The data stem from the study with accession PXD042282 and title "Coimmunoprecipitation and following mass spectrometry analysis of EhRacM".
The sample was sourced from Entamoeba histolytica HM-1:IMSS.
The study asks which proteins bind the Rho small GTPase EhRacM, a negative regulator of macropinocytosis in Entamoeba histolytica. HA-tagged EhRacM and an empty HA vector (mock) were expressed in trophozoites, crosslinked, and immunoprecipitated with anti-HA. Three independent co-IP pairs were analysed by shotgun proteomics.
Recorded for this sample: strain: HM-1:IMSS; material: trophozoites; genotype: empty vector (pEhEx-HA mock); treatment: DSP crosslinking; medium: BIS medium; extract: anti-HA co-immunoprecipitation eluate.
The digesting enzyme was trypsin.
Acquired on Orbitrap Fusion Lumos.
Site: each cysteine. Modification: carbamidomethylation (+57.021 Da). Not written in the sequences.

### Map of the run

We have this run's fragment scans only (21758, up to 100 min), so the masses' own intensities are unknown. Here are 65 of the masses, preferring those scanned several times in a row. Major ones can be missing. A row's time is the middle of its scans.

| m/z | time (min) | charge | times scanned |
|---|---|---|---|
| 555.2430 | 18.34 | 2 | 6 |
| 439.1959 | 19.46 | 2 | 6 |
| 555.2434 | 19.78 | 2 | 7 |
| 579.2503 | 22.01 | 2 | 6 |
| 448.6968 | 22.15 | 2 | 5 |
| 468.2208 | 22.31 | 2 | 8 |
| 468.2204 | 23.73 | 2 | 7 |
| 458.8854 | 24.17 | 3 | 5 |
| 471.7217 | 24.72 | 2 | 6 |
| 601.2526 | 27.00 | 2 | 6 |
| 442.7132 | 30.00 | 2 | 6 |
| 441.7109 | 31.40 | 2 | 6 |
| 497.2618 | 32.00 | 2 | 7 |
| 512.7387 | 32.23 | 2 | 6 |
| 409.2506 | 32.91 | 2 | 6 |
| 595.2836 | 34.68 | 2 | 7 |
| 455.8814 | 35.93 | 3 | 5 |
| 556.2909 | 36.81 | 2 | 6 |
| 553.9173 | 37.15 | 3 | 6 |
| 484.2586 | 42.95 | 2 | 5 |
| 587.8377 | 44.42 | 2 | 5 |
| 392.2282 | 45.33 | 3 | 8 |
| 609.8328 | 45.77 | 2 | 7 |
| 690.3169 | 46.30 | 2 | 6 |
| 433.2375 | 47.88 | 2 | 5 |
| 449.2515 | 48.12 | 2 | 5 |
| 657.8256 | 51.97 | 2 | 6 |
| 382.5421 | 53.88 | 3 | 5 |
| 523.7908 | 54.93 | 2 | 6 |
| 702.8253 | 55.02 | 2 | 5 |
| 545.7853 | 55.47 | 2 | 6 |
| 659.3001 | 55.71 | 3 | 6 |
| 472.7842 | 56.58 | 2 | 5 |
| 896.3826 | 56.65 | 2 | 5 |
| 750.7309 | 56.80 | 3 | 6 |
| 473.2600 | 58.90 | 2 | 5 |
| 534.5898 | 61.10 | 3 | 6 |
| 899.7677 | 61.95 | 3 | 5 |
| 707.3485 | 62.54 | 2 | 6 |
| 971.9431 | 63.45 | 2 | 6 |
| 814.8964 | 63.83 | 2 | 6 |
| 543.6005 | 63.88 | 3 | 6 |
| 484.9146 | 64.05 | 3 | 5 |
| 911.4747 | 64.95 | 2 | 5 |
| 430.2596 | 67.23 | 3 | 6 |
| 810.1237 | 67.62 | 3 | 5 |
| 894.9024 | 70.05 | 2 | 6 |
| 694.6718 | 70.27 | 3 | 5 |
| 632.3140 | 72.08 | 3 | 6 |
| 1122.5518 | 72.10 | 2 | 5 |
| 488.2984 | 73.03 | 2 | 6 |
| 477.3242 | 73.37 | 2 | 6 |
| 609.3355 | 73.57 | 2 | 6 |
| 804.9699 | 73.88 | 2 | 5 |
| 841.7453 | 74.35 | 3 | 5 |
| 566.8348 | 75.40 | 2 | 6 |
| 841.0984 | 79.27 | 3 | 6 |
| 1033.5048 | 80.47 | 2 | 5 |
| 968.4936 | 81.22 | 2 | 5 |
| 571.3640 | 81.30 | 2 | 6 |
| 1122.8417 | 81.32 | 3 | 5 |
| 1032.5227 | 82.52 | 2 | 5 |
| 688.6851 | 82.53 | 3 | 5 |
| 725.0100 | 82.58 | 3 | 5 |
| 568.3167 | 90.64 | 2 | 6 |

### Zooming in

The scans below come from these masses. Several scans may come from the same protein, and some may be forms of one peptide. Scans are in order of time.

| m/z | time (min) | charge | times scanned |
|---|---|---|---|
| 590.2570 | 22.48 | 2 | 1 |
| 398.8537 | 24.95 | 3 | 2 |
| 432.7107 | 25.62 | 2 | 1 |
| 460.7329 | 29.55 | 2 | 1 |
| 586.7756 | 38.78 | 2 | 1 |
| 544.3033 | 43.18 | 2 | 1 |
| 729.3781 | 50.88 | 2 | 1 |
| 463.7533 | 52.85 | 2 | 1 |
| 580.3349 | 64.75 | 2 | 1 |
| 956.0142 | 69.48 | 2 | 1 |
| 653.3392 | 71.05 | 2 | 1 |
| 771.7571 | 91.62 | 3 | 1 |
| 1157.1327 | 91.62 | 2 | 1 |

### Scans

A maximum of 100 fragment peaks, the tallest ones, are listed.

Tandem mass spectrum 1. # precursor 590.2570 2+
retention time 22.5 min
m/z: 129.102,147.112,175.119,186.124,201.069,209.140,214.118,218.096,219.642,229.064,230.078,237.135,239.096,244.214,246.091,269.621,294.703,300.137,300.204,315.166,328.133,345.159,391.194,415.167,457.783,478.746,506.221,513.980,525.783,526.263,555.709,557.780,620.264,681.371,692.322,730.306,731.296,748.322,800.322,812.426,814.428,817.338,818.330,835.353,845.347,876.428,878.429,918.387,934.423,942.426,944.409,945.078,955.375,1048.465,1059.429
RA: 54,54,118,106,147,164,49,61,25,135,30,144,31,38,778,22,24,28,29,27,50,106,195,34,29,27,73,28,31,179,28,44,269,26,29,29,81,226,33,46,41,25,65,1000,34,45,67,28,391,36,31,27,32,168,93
Match: MNVSQNDSER (firm)
From: Uncharacterized protein (EHI_010010, C4M0R5)
Assigned peaks:
mz,ion
175.119,y1
186.124,internal NV-CO
214.118,internal NV
218.096,a2
229.064,b2-NH3
230.078,internal ND
246.091,b2
315.166,internal VSQ
328.133,b3-NH3
345.159,b3
391.194,y3
415.167,b4-NH3
506.221,y4
620.264,y5
730.306,y6-H2O
731.296,y6-NH3
748.322,y6
817.338,y7-H2O
818.330,y7-NH3
835.353,y7
934.423,y8
1048.465,y9

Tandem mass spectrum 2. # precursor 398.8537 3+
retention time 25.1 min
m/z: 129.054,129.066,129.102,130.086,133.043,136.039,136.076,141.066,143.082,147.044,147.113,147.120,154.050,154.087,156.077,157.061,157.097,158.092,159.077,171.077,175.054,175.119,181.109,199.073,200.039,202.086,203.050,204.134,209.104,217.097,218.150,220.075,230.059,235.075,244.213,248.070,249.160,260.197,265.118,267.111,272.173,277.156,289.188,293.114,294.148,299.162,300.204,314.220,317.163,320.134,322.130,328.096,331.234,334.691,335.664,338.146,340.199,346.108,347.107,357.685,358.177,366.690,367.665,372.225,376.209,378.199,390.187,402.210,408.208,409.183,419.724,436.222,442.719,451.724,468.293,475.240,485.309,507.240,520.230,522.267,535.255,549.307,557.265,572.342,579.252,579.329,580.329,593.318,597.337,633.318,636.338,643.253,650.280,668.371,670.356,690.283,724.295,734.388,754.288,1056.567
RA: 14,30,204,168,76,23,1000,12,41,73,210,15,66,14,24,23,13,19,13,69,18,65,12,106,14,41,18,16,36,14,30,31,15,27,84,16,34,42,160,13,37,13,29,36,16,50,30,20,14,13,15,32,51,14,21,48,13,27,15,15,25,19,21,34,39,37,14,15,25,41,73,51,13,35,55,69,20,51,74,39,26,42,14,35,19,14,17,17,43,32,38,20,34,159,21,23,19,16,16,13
Match: YESM(ox)AEHALK (firm)
From: Uncharacterized protein (EHI_010010, C4M0R5)
Assigned peaks:
mz,ion
129.102,y1-H2O
130.086,y1-NH3
136.076,immonium Y
147.113,y1
181.109,internal HA-CO
209.104,internal HA
235.075,internal SM(ox)
260.197,y2
265.118,a2
267.111,internal EH
293.114,b2
320.134,internal AEH-H2O
331.234,y3
334.691,y6^2
338.146,internal AEH
376.209,y7-CH4SO^2
408.208,y7^2
409.183,internal AEHA
419.724,y8-CH4SO^2
442.719,y8-H2O^2
451.724,y8^2
468.293,y4
507.240,y9-H2O^2
579.329,y5-H2O
597.337,y5
668.371,y6
Probable co-eluting peptide: CSIM(ox)AAK (2+), giving y2 218.150, b2 248.070, y3 289.188, y4 436.222, y5 549.307, y6 636.338

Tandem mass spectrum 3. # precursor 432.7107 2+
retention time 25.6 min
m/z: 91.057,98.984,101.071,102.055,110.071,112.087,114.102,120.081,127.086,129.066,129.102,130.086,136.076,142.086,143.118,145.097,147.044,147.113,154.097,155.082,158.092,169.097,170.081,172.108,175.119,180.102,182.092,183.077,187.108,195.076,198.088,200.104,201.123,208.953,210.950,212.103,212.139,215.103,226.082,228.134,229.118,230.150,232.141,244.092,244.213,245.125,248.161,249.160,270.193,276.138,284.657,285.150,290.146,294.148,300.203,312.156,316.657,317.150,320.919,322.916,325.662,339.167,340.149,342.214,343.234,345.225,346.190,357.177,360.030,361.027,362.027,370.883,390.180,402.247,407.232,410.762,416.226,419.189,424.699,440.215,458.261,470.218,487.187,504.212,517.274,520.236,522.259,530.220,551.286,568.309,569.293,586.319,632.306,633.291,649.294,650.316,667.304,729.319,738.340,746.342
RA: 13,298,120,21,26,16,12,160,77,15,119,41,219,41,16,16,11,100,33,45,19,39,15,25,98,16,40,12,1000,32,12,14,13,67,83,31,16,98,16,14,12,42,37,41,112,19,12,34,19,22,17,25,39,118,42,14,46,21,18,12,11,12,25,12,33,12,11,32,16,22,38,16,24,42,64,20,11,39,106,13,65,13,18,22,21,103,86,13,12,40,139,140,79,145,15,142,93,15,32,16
Match: DVQDIM(ox)K (firm)
From: Uncharacterized protein (EHI_010010, C4M0R5)
Assigned peaks:
mz,ion
101.071,immonium Q
129.102,y1-H2O
130.086,y1-NH3
147.113,y1
187.108,a2
215.103,b2
230.150,y2-CH4SO
276.138,y2-H2O
294.148,y2
316.657,y5-H2O^2
317.150,y5-NH3^2
325.662,y5^2
343.234,y3-CH4SO
357.177,internal QDI
407.232,y3
458.261,y4-CH4SO
504.212,internal QDIM(ox)
522.259,y4
586.319,y5-CH4SO
632.306,y5-H2O
633.291,y5-NH3
650.316,y5
Probable co-eluting peptide: QAFTEDR (2+), giving y1 175.119, b2 200.104, y2 290.146, y3 419.189, y4 520.236, y5 667.304, y6 738.340

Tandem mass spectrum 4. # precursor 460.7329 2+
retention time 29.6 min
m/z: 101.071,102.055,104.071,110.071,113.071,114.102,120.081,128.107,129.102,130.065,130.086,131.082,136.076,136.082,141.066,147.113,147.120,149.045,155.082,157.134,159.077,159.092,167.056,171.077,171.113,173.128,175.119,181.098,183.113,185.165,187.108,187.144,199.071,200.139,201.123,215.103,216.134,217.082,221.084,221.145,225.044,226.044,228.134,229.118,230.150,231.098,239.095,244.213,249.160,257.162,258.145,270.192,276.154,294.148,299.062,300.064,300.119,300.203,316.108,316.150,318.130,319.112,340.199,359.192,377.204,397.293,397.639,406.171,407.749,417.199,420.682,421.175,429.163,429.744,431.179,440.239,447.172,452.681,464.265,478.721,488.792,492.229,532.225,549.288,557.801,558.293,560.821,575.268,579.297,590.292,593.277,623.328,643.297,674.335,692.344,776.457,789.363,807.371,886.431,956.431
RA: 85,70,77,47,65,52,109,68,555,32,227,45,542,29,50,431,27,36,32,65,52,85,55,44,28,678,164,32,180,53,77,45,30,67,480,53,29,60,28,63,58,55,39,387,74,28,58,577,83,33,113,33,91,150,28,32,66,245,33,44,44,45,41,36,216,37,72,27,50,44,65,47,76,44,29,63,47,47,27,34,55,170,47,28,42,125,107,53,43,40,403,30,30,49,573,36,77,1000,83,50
Match: IDVTDTEK (firm)
From: Uncharacterized protein (EHI_010010, C4M0R5)
Assigned peaks:
mz,ion
102.055,immonium E
129.102,y1-H2O
130.086,y1-NH3
147.113,y1
201.123,a2
229.118,b2
258.145,y2-H2O
276.154,y2
300.119,internal TDT-H2O
316.150,internal DVT
318.130,internal TDT
359.192,y3-H2O
377.204,y3
417.199,internal VTDT
431.179,internal DVTD
447.172,internal TDTE
492.229,y4
575.268,y5-H2O
593.277,y5
674.335,y6-H2O
692.344,y6
789.363,y7-H2O
807.371,y7

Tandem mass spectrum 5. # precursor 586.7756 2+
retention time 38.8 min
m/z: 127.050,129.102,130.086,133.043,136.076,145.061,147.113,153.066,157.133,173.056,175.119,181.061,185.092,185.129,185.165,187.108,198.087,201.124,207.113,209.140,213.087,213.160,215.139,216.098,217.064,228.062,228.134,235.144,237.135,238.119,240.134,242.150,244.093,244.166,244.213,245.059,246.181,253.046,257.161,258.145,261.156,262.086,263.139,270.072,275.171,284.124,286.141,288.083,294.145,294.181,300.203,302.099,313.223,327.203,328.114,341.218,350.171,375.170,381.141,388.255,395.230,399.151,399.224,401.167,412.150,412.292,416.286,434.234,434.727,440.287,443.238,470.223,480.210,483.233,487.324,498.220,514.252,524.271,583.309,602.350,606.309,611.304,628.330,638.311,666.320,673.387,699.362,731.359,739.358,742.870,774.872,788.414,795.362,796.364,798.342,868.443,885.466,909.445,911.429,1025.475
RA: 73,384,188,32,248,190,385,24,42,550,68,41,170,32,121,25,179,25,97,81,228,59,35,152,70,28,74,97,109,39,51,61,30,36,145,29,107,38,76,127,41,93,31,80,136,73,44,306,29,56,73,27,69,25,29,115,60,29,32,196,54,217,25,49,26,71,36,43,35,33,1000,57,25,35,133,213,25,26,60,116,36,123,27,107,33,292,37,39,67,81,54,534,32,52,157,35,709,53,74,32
Match: DGDPDADVLQK (firm)
From: Uncharacterized protein (EHI_010010, C4M0R5)
Assigned peaks:
mz,ion
129.102,y1-H2O
130.086,y1-NH3
145.061,a2
147.113,y1
173.056,b2
185.092,internal DP-CO
185.165,internal VL-CO
213.087,internal DP
213.160,internal VL
242.150,internal LQ
257.161,y2-H2O
258.145,y2-NH3
270.072,b3-H2O
275.171,y2
284.124,internal PDA
286.141,internal ADV
288.083,b3
302.099,internal DAD
328.114,internal DPD
341.218,internal VLQ
388.255,y3
399.151,internal DPDA
399.224,internal ADVL
401.167,internal DADV
434.234,y8-H2O^2
434.727,y8-NH3^2
443.238,y8^2
487.324,y4
498.220,internal PDADV
602.350,y5
611.304,internal PDADVL
673.387,y6
788.414,y7
868.443,y8-NH3
885.466,y8

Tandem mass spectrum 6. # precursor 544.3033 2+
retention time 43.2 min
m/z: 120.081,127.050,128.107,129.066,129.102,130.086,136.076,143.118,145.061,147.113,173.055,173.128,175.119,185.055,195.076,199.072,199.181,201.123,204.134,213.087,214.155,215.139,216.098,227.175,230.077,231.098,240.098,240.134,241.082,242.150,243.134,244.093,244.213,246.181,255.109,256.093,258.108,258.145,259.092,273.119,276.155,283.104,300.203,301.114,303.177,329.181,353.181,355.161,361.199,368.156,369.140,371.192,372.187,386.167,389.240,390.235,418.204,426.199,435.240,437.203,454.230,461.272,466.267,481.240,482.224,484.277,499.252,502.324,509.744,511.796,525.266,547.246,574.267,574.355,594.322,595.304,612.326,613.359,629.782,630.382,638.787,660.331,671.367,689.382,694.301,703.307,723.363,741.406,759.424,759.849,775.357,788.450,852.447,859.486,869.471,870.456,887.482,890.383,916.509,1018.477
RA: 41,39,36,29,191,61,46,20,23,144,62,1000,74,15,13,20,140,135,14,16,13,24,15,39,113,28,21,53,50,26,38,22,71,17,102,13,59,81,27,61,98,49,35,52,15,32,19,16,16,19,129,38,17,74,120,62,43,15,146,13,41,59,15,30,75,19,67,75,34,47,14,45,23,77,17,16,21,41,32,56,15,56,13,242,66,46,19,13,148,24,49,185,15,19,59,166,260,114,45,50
Match: SIQEQIIEK (firm)
From: Uncharacterized protein (EHI_010010, C4M0R5)
Assigned peaks:
mz,ion
129.102,y1-H2O
130.086,y1-NH3
147.113,y1
173.128,a2
199.181,internal II-CO
201.123,b2
214.155,internal IQ-CO
215.139,internal IE-CO
227.175,internal II
240.098,internal QE-H2O
242.150,internal IQ
243.134,internal IE
258.108,internal QE
258.145,y2-H2O
276.155,y2
329.181,b3
353.181,internal IQE-H2O
368.156,internal QEQ-H2O
371.192,internal IQE
386.167,internal QEQ
389.240,y3
435.240,y7-H2O^2
484.277,internal EQII
499.252,internal IQEQ
502.324,y4
613.359,y5-NH3
630.382,y5
759.424,y6
869.471,y7-H2O
870.456,y7-NH3
887.482,y7
Probable co-eluting peptide: GDGAVDLAGSVK (2+), giving b2 173.055, b3 230.077, y2 246.181, b4 301.114, y4 390.235, y5 461.272, y6 574.355, y7 689.382, y8 788.450, y9 859.486, y10 916.509

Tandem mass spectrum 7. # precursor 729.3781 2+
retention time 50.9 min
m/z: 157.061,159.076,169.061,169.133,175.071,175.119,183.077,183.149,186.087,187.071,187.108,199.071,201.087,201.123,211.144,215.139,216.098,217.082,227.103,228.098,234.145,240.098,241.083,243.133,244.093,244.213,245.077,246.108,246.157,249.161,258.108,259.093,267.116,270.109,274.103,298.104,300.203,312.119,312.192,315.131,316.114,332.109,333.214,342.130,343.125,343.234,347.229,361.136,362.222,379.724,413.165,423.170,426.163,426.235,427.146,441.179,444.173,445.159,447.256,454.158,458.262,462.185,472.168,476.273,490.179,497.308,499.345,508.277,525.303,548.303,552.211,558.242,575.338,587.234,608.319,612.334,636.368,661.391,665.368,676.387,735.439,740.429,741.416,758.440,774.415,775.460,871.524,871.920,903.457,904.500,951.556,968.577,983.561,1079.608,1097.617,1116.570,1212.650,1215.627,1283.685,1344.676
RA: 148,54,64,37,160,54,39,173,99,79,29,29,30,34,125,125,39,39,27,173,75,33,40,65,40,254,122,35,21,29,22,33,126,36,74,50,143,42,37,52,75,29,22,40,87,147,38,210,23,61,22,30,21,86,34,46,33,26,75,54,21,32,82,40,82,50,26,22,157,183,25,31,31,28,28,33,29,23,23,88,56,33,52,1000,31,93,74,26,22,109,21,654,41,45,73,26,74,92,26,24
Match: SSADEPIPITNVSK (firm)
From: S-phase kinase-associated protein 1A, putative (EHI_134960, C4M0Y3)
Assigned peaks:
mz,ion
157.061,b2-H2O
159.076,internal SA
175.071,b2
183.149,internal PI-CO
187.071,internal AD
187.108,internal VS
211.144,internal PI
215.139,internal IT
216.098,internal TN
217.082,internal DE-CO
227.103,internal EP
228.098,b3-H2O
234.145,y2
245.077,internal DE
246.108,b3
274.103,internal SAD
298.104,internal ADE-H2O
312.192,internal PIT
316.114,internal ADE
333.214,y3
342.130,internal DEP
343.125,b4-H2O
361.136,b4
379.724,y7^2
413.165,internal ADEP
426.235,internal PITN
447.256,y4
462.185,a5
472.168,b5-H2O
490.179,b5
525.303,internal PITNV
548.303,y5
587.234,b6
612.334,internal PITNVS
636.368,internal PIPITN
661.391,y6
740.429,y7-H2O
741.416,y7-NH3
758.440,y7
871.524,y8
951.556,y9-NH3
968.577,y9
1079.608,y10-H2O
1097.617,y10
1212.650,y11
1283.685,y12
Probable co-eluting peptide: ANEEAESFKENYGM(ox)NIPVK (3+), giving b2 186.087, b3 315.131, y3 343.234, b4 444.173, y7 774.415

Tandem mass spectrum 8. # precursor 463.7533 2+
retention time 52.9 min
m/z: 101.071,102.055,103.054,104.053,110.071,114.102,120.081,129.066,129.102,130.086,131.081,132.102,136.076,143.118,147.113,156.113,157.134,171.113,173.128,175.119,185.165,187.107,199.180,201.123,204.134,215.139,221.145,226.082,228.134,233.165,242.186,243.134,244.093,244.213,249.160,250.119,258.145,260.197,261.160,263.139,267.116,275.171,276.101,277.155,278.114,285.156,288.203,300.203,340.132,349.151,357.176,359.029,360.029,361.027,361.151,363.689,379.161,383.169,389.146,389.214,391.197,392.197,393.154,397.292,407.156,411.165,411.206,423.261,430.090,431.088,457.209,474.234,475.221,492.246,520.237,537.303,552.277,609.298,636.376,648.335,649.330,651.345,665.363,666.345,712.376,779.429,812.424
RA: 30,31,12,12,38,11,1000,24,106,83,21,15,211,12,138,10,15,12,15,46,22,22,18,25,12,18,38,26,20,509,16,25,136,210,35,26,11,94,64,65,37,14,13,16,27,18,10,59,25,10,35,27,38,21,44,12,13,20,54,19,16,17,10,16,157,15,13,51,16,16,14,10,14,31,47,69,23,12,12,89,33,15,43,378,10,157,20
Match: FIENYIK (firm)
From: Uncharacterized protein (EHI_010010, C4M0R5)
Assigned peaks:
mz,ion
102.055,immonium E
120.081,immonium F
129.102,y1-H2O
130.086,y1-NH3
136.076,immonium Y
147.113,y1
215.139,internal IE-CO
226.082,internal EN-H2O
233.165,a2
242.186,y2-H2O
243.134,internal IE
244.093,internal EN
249.160,internal YI-CO
250.119,internal NY-CO
260.197,y2
261.160,b2
277.155,internal YI
278.114,internal NY
357.176,internal IEN
389.146,internal ENY-H2O
391.197,internal NYI
407.156,internal ENY
423.261,y3
520.237,internal IENY
537.303,y4
648.335,y5-H2O
666.345,y5
779.429,y6

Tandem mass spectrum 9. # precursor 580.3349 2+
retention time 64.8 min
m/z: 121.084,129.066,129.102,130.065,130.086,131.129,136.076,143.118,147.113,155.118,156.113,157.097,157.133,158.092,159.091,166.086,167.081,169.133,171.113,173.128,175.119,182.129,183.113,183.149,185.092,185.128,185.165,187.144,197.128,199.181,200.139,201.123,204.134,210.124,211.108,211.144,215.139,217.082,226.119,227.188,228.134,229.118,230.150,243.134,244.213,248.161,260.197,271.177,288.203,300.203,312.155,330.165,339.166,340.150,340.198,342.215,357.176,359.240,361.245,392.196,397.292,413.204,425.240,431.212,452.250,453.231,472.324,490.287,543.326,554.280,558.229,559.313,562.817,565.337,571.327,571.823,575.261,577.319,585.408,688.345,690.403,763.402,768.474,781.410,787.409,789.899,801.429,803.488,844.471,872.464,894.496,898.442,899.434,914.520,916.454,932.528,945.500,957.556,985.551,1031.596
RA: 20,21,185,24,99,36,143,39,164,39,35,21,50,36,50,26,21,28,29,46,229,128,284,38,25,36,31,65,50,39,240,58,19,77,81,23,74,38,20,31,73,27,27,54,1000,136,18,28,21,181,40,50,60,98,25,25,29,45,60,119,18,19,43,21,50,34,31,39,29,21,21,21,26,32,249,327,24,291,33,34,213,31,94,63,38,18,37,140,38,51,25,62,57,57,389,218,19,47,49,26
Match: QVELISELTK (firm)
From: Uncharacterized protein (EHI_010010, C4M0R5)
Assigned peaks:
mz,ion
129.102,y1-H2O
130.086,y1-NH3
147.113,y1
200.139,a2
210.124,b2-H2O
211.108,b2-NH3
228.134,b2
230.150,y2-H2O
248.161,y2
312.155,internal ISE-H2O
330.165,internal ISE
339.166,b3-H2O
340.150,b3-NH3
357.176,b3
361.245,y3
431.212,internal SELT
452.250,b4-H2O
453.231,b4-NH3
490.287,y4
559.313,y5-H2O
565.337,b5-H2O
571.327,precursor-H2O^2
571.823,precursor-NH3^2
577.319,y5
690.403,y6
781.410,b7-H2O
803.488,y7
894.496,b8-H2O
914.520,y8-H2O
932.528,y8
1031.596,y9

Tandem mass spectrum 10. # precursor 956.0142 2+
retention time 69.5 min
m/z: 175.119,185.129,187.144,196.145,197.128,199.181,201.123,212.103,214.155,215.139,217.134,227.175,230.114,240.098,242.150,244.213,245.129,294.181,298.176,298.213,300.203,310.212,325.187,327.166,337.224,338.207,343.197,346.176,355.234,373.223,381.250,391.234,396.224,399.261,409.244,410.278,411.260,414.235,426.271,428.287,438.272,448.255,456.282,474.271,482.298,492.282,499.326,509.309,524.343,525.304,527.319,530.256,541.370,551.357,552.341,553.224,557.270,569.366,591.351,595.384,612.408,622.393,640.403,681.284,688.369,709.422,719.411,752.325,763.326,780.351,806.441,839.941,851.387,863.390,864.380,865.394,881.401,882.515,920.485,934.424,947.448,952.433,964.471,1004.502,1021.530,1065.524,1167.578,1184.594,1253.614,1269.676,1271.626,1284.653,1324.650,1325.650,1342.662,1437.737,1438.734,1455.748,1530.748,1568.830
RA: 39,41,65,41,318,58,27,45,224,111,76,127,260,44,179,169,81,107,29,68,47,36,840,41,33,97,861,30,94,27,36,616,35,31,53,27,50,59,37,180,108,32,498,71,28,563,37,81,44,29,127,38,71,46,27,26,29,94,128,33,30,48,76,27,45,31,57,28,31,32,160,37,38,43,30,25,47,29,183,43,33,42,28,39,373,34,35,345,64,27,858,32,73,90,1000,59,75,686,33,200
Match: LTQILASYTNSQVTPFK (firm)
From: Uncharacterized protein (EHI_010010, C4M0R5)
Assigned peaks:
mz,ion
185.129,internal LA
187.144,a2
197.128,b2-H2O
199.181,internal IL-CO
201.123,internal VT
212.103,internal TQ-H2O
214.155,internal QI-CO
215.139,b2
217.134,internal PF-CO
227.175,internal IL
230.114,internal TQ
242.150,internal QI
245.129,internal PF
294.181,y2
298.176,internal VTP
298.213,internal ILA
325.187,b3-H2O
343.197,b3
346.176,internal TPF
355.234,internal QIL
373.223,y3-H2O
391.234,y3
426.271,internal QILA
428.287,a4
438.272,b4-H2O
456.282,b4
474.271,y4-H2O
492.282,y4
541.370,a5
551.357,b5-H2O
552.341,b5-NH3
569.366,b5
591.351,y5
612.408,a6
622.393,b6-H2O
640.403,b6
709.422,b7-H2O
719.411,y6
806.441,y7
839.941,y15-H2O^2
920.485,y8
1004.502,y9-NH3
1021.530,y9
1167.578,y10-NH3
1184.594,y10
1253.614,y11-H2O
1271.626,y11
1324.650,y12-H2O
1325.650,y12-H2O 13C
1342.662,y12
1437.737,y13-H2O
1438.734,y13-H2O 13C
1455.748,y13
1568.830,y14

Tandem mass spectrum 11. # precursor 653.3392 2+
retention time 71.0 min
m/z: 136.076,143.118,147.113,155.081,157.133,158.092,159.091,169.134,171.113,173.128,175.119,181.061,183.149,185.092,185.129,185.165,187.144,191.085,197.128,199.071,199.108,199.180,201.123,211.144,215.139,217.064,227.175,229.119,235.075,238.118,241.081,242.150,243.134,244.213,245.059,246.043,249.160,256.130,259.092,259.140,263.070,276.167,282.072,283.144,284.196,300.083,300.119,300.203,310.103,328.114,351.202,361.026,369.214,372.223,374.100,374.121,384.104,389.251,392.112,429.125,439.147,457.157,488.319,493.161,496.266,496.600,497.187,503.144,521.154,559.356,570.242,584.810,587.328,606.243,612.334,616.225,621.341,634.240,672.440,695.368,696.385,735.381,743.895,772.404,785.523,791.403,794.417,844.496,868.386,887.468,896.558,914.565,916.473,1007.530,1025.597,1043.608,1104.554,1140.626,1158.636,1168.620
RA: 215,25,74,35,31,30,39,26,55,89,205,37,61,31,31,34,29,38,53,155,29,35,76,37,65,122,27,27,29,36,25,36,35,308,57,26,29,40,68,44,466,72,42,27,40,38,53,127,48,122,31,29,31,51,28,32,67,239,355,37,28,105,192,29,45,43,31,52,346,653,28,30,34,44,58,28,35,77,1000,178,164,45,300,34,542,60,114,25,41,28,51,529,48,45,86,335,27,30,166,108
Match: M(ox)DEEIIAVLTR (firm)
From: Uncharacterized protein (EHI_010010, C4M0R5)
Assigned peaks:
mz,ion
143.118,internal AV-CO
157.133,internal IA-CO
158.092,y1-NH3
171.113,internal AV
175.119,y1
185.129,internal IA
187.144,internal LT-CO
197.128,internal LT-H2O
199.071,b2-CH4SO
199.180,internal II-CO
215.139,internal LT
227.175,internal II
235.075,a2
241.081,internal EE-H2O
243.134,internal EI
245.059,b2-H2O
259.092,internal EE
259.140,y2-NH3
263.070,b2
276.167,y2
284.196,internal IAV
328.114,b3-CH4SO
372.223,y3-NH3
374.100,b3-H2O
374.121,internal DEE
389.251,y3
392.112,b3
457.157,b4-CH4SO
488.319,y4
493.161,a4
503.144,b4-H2O
521.154,b4
559.356,y5
570.242,b5-CH4SO
606.243,a5
616.225,b5-H2O
621.341,precursor-CH4SO^2
634.240,b5
672.440,y6
785.523,y7
896.558,y8-H2O
914.565,y8
1025.597,y9-H2O
1043.608,y9
1140.626,y10-H2O
1158.636,y10

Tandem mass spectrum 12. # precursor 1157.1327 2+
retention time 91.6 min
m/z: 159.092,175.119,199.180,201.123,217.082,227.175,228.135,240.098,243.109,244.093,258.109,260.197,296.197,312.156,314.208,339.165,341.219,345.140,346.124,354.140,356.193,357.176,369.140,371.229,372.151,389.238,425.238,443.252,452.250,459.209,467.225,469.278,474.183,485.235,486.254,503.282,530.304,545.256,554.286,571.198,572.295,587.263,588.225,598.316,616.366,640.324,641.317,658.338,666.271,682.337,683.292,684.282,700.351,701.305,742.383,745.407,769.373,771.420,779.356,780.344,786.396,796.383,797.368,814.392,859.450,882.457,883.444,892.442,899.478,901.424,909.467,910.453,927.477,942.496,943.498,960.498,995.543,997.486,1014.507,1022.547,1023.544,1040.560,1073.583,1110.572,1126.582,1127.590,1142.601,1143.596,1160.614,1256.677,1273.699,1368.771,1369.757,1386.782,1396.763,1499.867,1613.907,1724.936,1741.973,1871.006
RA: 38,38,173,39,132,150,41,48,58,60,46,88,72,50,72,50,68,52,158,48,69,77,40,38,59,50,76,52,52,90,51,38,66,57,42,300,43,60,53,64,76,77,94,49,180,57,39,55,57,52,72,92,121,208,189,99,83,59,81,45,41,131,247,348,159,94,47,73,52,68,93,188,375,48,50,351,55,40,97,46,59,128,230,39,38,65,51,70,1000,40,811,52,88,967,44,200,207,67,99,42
Match: LLSEEQNIIISLTNEINELK (firm)
From: Uncharacterized protein (EHI_010010, C4M0R5)
Assigned peaks:
mz,ion
199.180,a2
201.123,internal LS
217.082,internal SE
227.175,b2
228.135,internal NI
240.098,internal EQ-H2O
243.109,internal QN
244.093,internal NE
258.109,internal EQ
260.197,y2
296.197,b3-H2O
314.208,b3
339.165,internal NEI-H2O
341.219,internal NII
345.140,internal TNE
346.124,internal SEE
354.140,internal EQN-H2O
356.193,internal QNI
357.176,internal NEI
371.229,y3-H2O
372.151,internal EQN
389.238,y3
425.238,b4-H2O
443.252,b4
459.209,internal LSEE
469.278,internal QNII
474.183,internal SEEQ
485.235,internal EQNI
486.254,y4-NH3
503.282,y4
554.286,b5-H2O
572.295,b5
616.366,y5
682.337,b6-H2O
700.351,b6
745.407,y6
786.396,a7
796.383,b7-H2O
797.368,b7-NH3
814.392,b7
859.450,y7
899.478,a8
909.467,b8-H2O
910.453,b8-NH3
927.477,b8
942.496,y8-H2O
943.498,y8-H2O 13C
960.498,y8
1022.547,b9-H2O
1023.544,b9-NH3
1040.560,b9
1073.583,y9
1142.601,y10-H2O
1143.596,y10-NH3
1160.614,y10
1256.677,y11-NH3
1273.699,y11
1368.771,y12-H2O
1369.757,y12-NH3
1386.782,y12
1499.867,y13
1613.907,y14
1724.936,y15-NH3
1741.973,y15
1871.006,y16

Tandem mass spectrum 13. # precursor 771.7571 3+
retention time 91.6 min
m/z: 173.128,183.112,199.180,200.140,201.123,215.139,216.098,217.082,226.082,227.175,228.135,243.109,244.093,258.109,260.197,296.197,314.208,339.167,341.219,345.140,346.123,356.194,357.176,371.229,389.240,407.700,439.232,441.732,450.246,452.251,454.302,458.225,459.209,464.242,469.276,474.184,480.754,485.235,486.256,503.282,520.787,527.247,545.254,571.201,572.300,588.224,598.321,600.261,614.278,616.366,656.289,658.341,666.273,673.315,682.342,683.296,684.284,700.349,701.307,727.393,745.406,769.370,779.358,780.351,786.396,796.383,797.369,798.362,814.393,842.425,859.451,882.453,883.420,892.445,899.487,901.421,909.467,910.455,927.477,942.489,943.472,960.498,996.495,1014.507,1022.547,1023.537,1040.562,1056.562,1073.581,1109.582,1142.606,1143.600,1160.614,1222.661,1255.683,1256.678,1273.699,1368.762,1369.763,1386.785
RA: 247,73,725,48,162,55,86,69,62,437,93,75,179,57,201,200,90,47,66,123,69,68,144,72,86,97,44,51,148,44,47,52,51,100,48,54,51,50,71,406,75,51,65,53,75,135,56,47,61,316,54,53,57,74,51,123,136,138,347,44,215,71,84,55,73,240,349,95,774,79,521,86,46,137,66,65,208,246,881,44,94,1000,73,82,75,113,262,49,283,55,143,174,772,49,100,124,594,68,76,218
The same neutral mass as scan 12, in a different charge state and at about the same time. The peaks in common include scan 12's y5, y6, y7, y8, y9, y10, y11 and y12.
Match: LLSEEQNIIISLTNEINELK (firm)
From: Uncharacterized protein (EHI_010010, C4M0R5)
Assigned peaks:
mz,ion
173.128,internal LS-CO
183.112,internal LS-H2O
199.180,a2
200.140,internal NI-CO
201.123,internal LS
215.139,internal LT
216.098,internal TN
217.082,internal SE
226.082,internal NE-H2O
227.175,b2
228.135,internal NI
243.109,internal QN
244.093,internal NE
258.109,internal EQ
260.197,y2
296.197,b3-H2O
314.208,b3
339.167,internal NEI-H2O
341.219,internal NII
345.140,internal TNE
346.123,internal SEE
356.194,internal QNI
357.176,internal NEI
371.229,y3-H2O
389.240,y3
454.302,internal NIII
458.225,internal LTNE
459.209,internal LSEE
469.276,internal QNII
474.184,internal SEEQ
480.754,y8^2
485.235,internal EQNI
486.256,y4-NH3
503.282,y4
616.366,y5
682.342,b6-H2O
700.349,b6
727.393,y6-H2O
745.406,y6
786.396,a7
796.383,b7-H2O
797.369,b7-NH3
814.393,b7
842.425,y7-NH3
859.451,y7
899.487,a8
909.467,b8-H2O
910.455,b8-NH3
927.477,b8
942.489,y8-H2O
943.472,y8-NH3
960.498,y8
1022.547,b9-H2O
1023.537,b9-NH3
1040.562,b9
1056.562,y9-NH3
1073.581,y9
1142.606,y10-H2O
1143.600,y10-H2O 13C
1160.614,y10
1222.661,b11-H2O
1255.683,y11-H2O
1256.678,y11-NH3
1273.699,y11
1368.762,y12-H2O
1369.763,y12-NH3
1386.785,y12

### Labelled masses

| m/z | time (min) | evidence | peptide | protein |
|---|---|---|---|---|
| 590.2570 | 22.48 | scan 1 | MNVSQNDSER | Uncharacterized protein (C4M0R5) |
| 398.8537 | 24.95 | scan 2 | YESM(ox)AEHALK | Uncharacterized protein (C4M0R5) |
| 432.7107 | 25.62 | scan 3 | DVQDIM(ox)K | Uncharacterized protein (C4M0R5) |
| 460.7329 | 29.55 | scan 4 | IDVTDTEK | Uncharacterized protein (C4M0R5) |
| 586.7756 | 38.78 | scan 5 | DGDPDADVLQK | Uncharacterized protein (C4M0R5) |
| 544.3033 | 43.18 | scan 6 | SIQEQIIEK | Uncharacterized protein (C4M0R5) |
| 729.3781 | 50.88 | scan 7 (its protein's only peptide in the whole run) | SSADEPIPITNVSK | S-phase kinase-associated protein 1A, putative (C4M0Y3) (rests on one peptide) |
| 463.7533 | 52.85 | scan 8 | FIENYIK | Uncharacterized protein (C4M0R5) |
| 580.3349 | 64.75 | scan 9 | QVELISELTK | Uncharacterized protein (C4M0R5) |
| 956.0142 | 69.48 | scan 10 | LTQILASYTNSQVTPFK | Uncharacterized protein (C4M0R5) |
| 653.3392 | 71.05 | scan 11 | M(ox)DEEIIAVLTR | Uncharacterized protein (C4M0R5) |
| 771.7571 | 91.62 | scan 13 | LLSEEQNIIISLTNEINELK | Uncharacterized protein (C4M0R5) |
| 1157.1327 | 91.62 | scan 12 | LLSEEQNIIISLTNEINELK | Uncharacterized protein (C4M0R5) |

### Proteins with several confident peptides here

- Scans 1, 2, 3, 4, 5, 6, 8, 9, 10, 11, 12 and 13: 11 peptides of Uncharacterized protein (EHI_010010, C4M0R5). These scans cover residues 10-26, 29-38, 40-46, 156-165, 169-216, 224-231 and 265-284 of its 300 residues.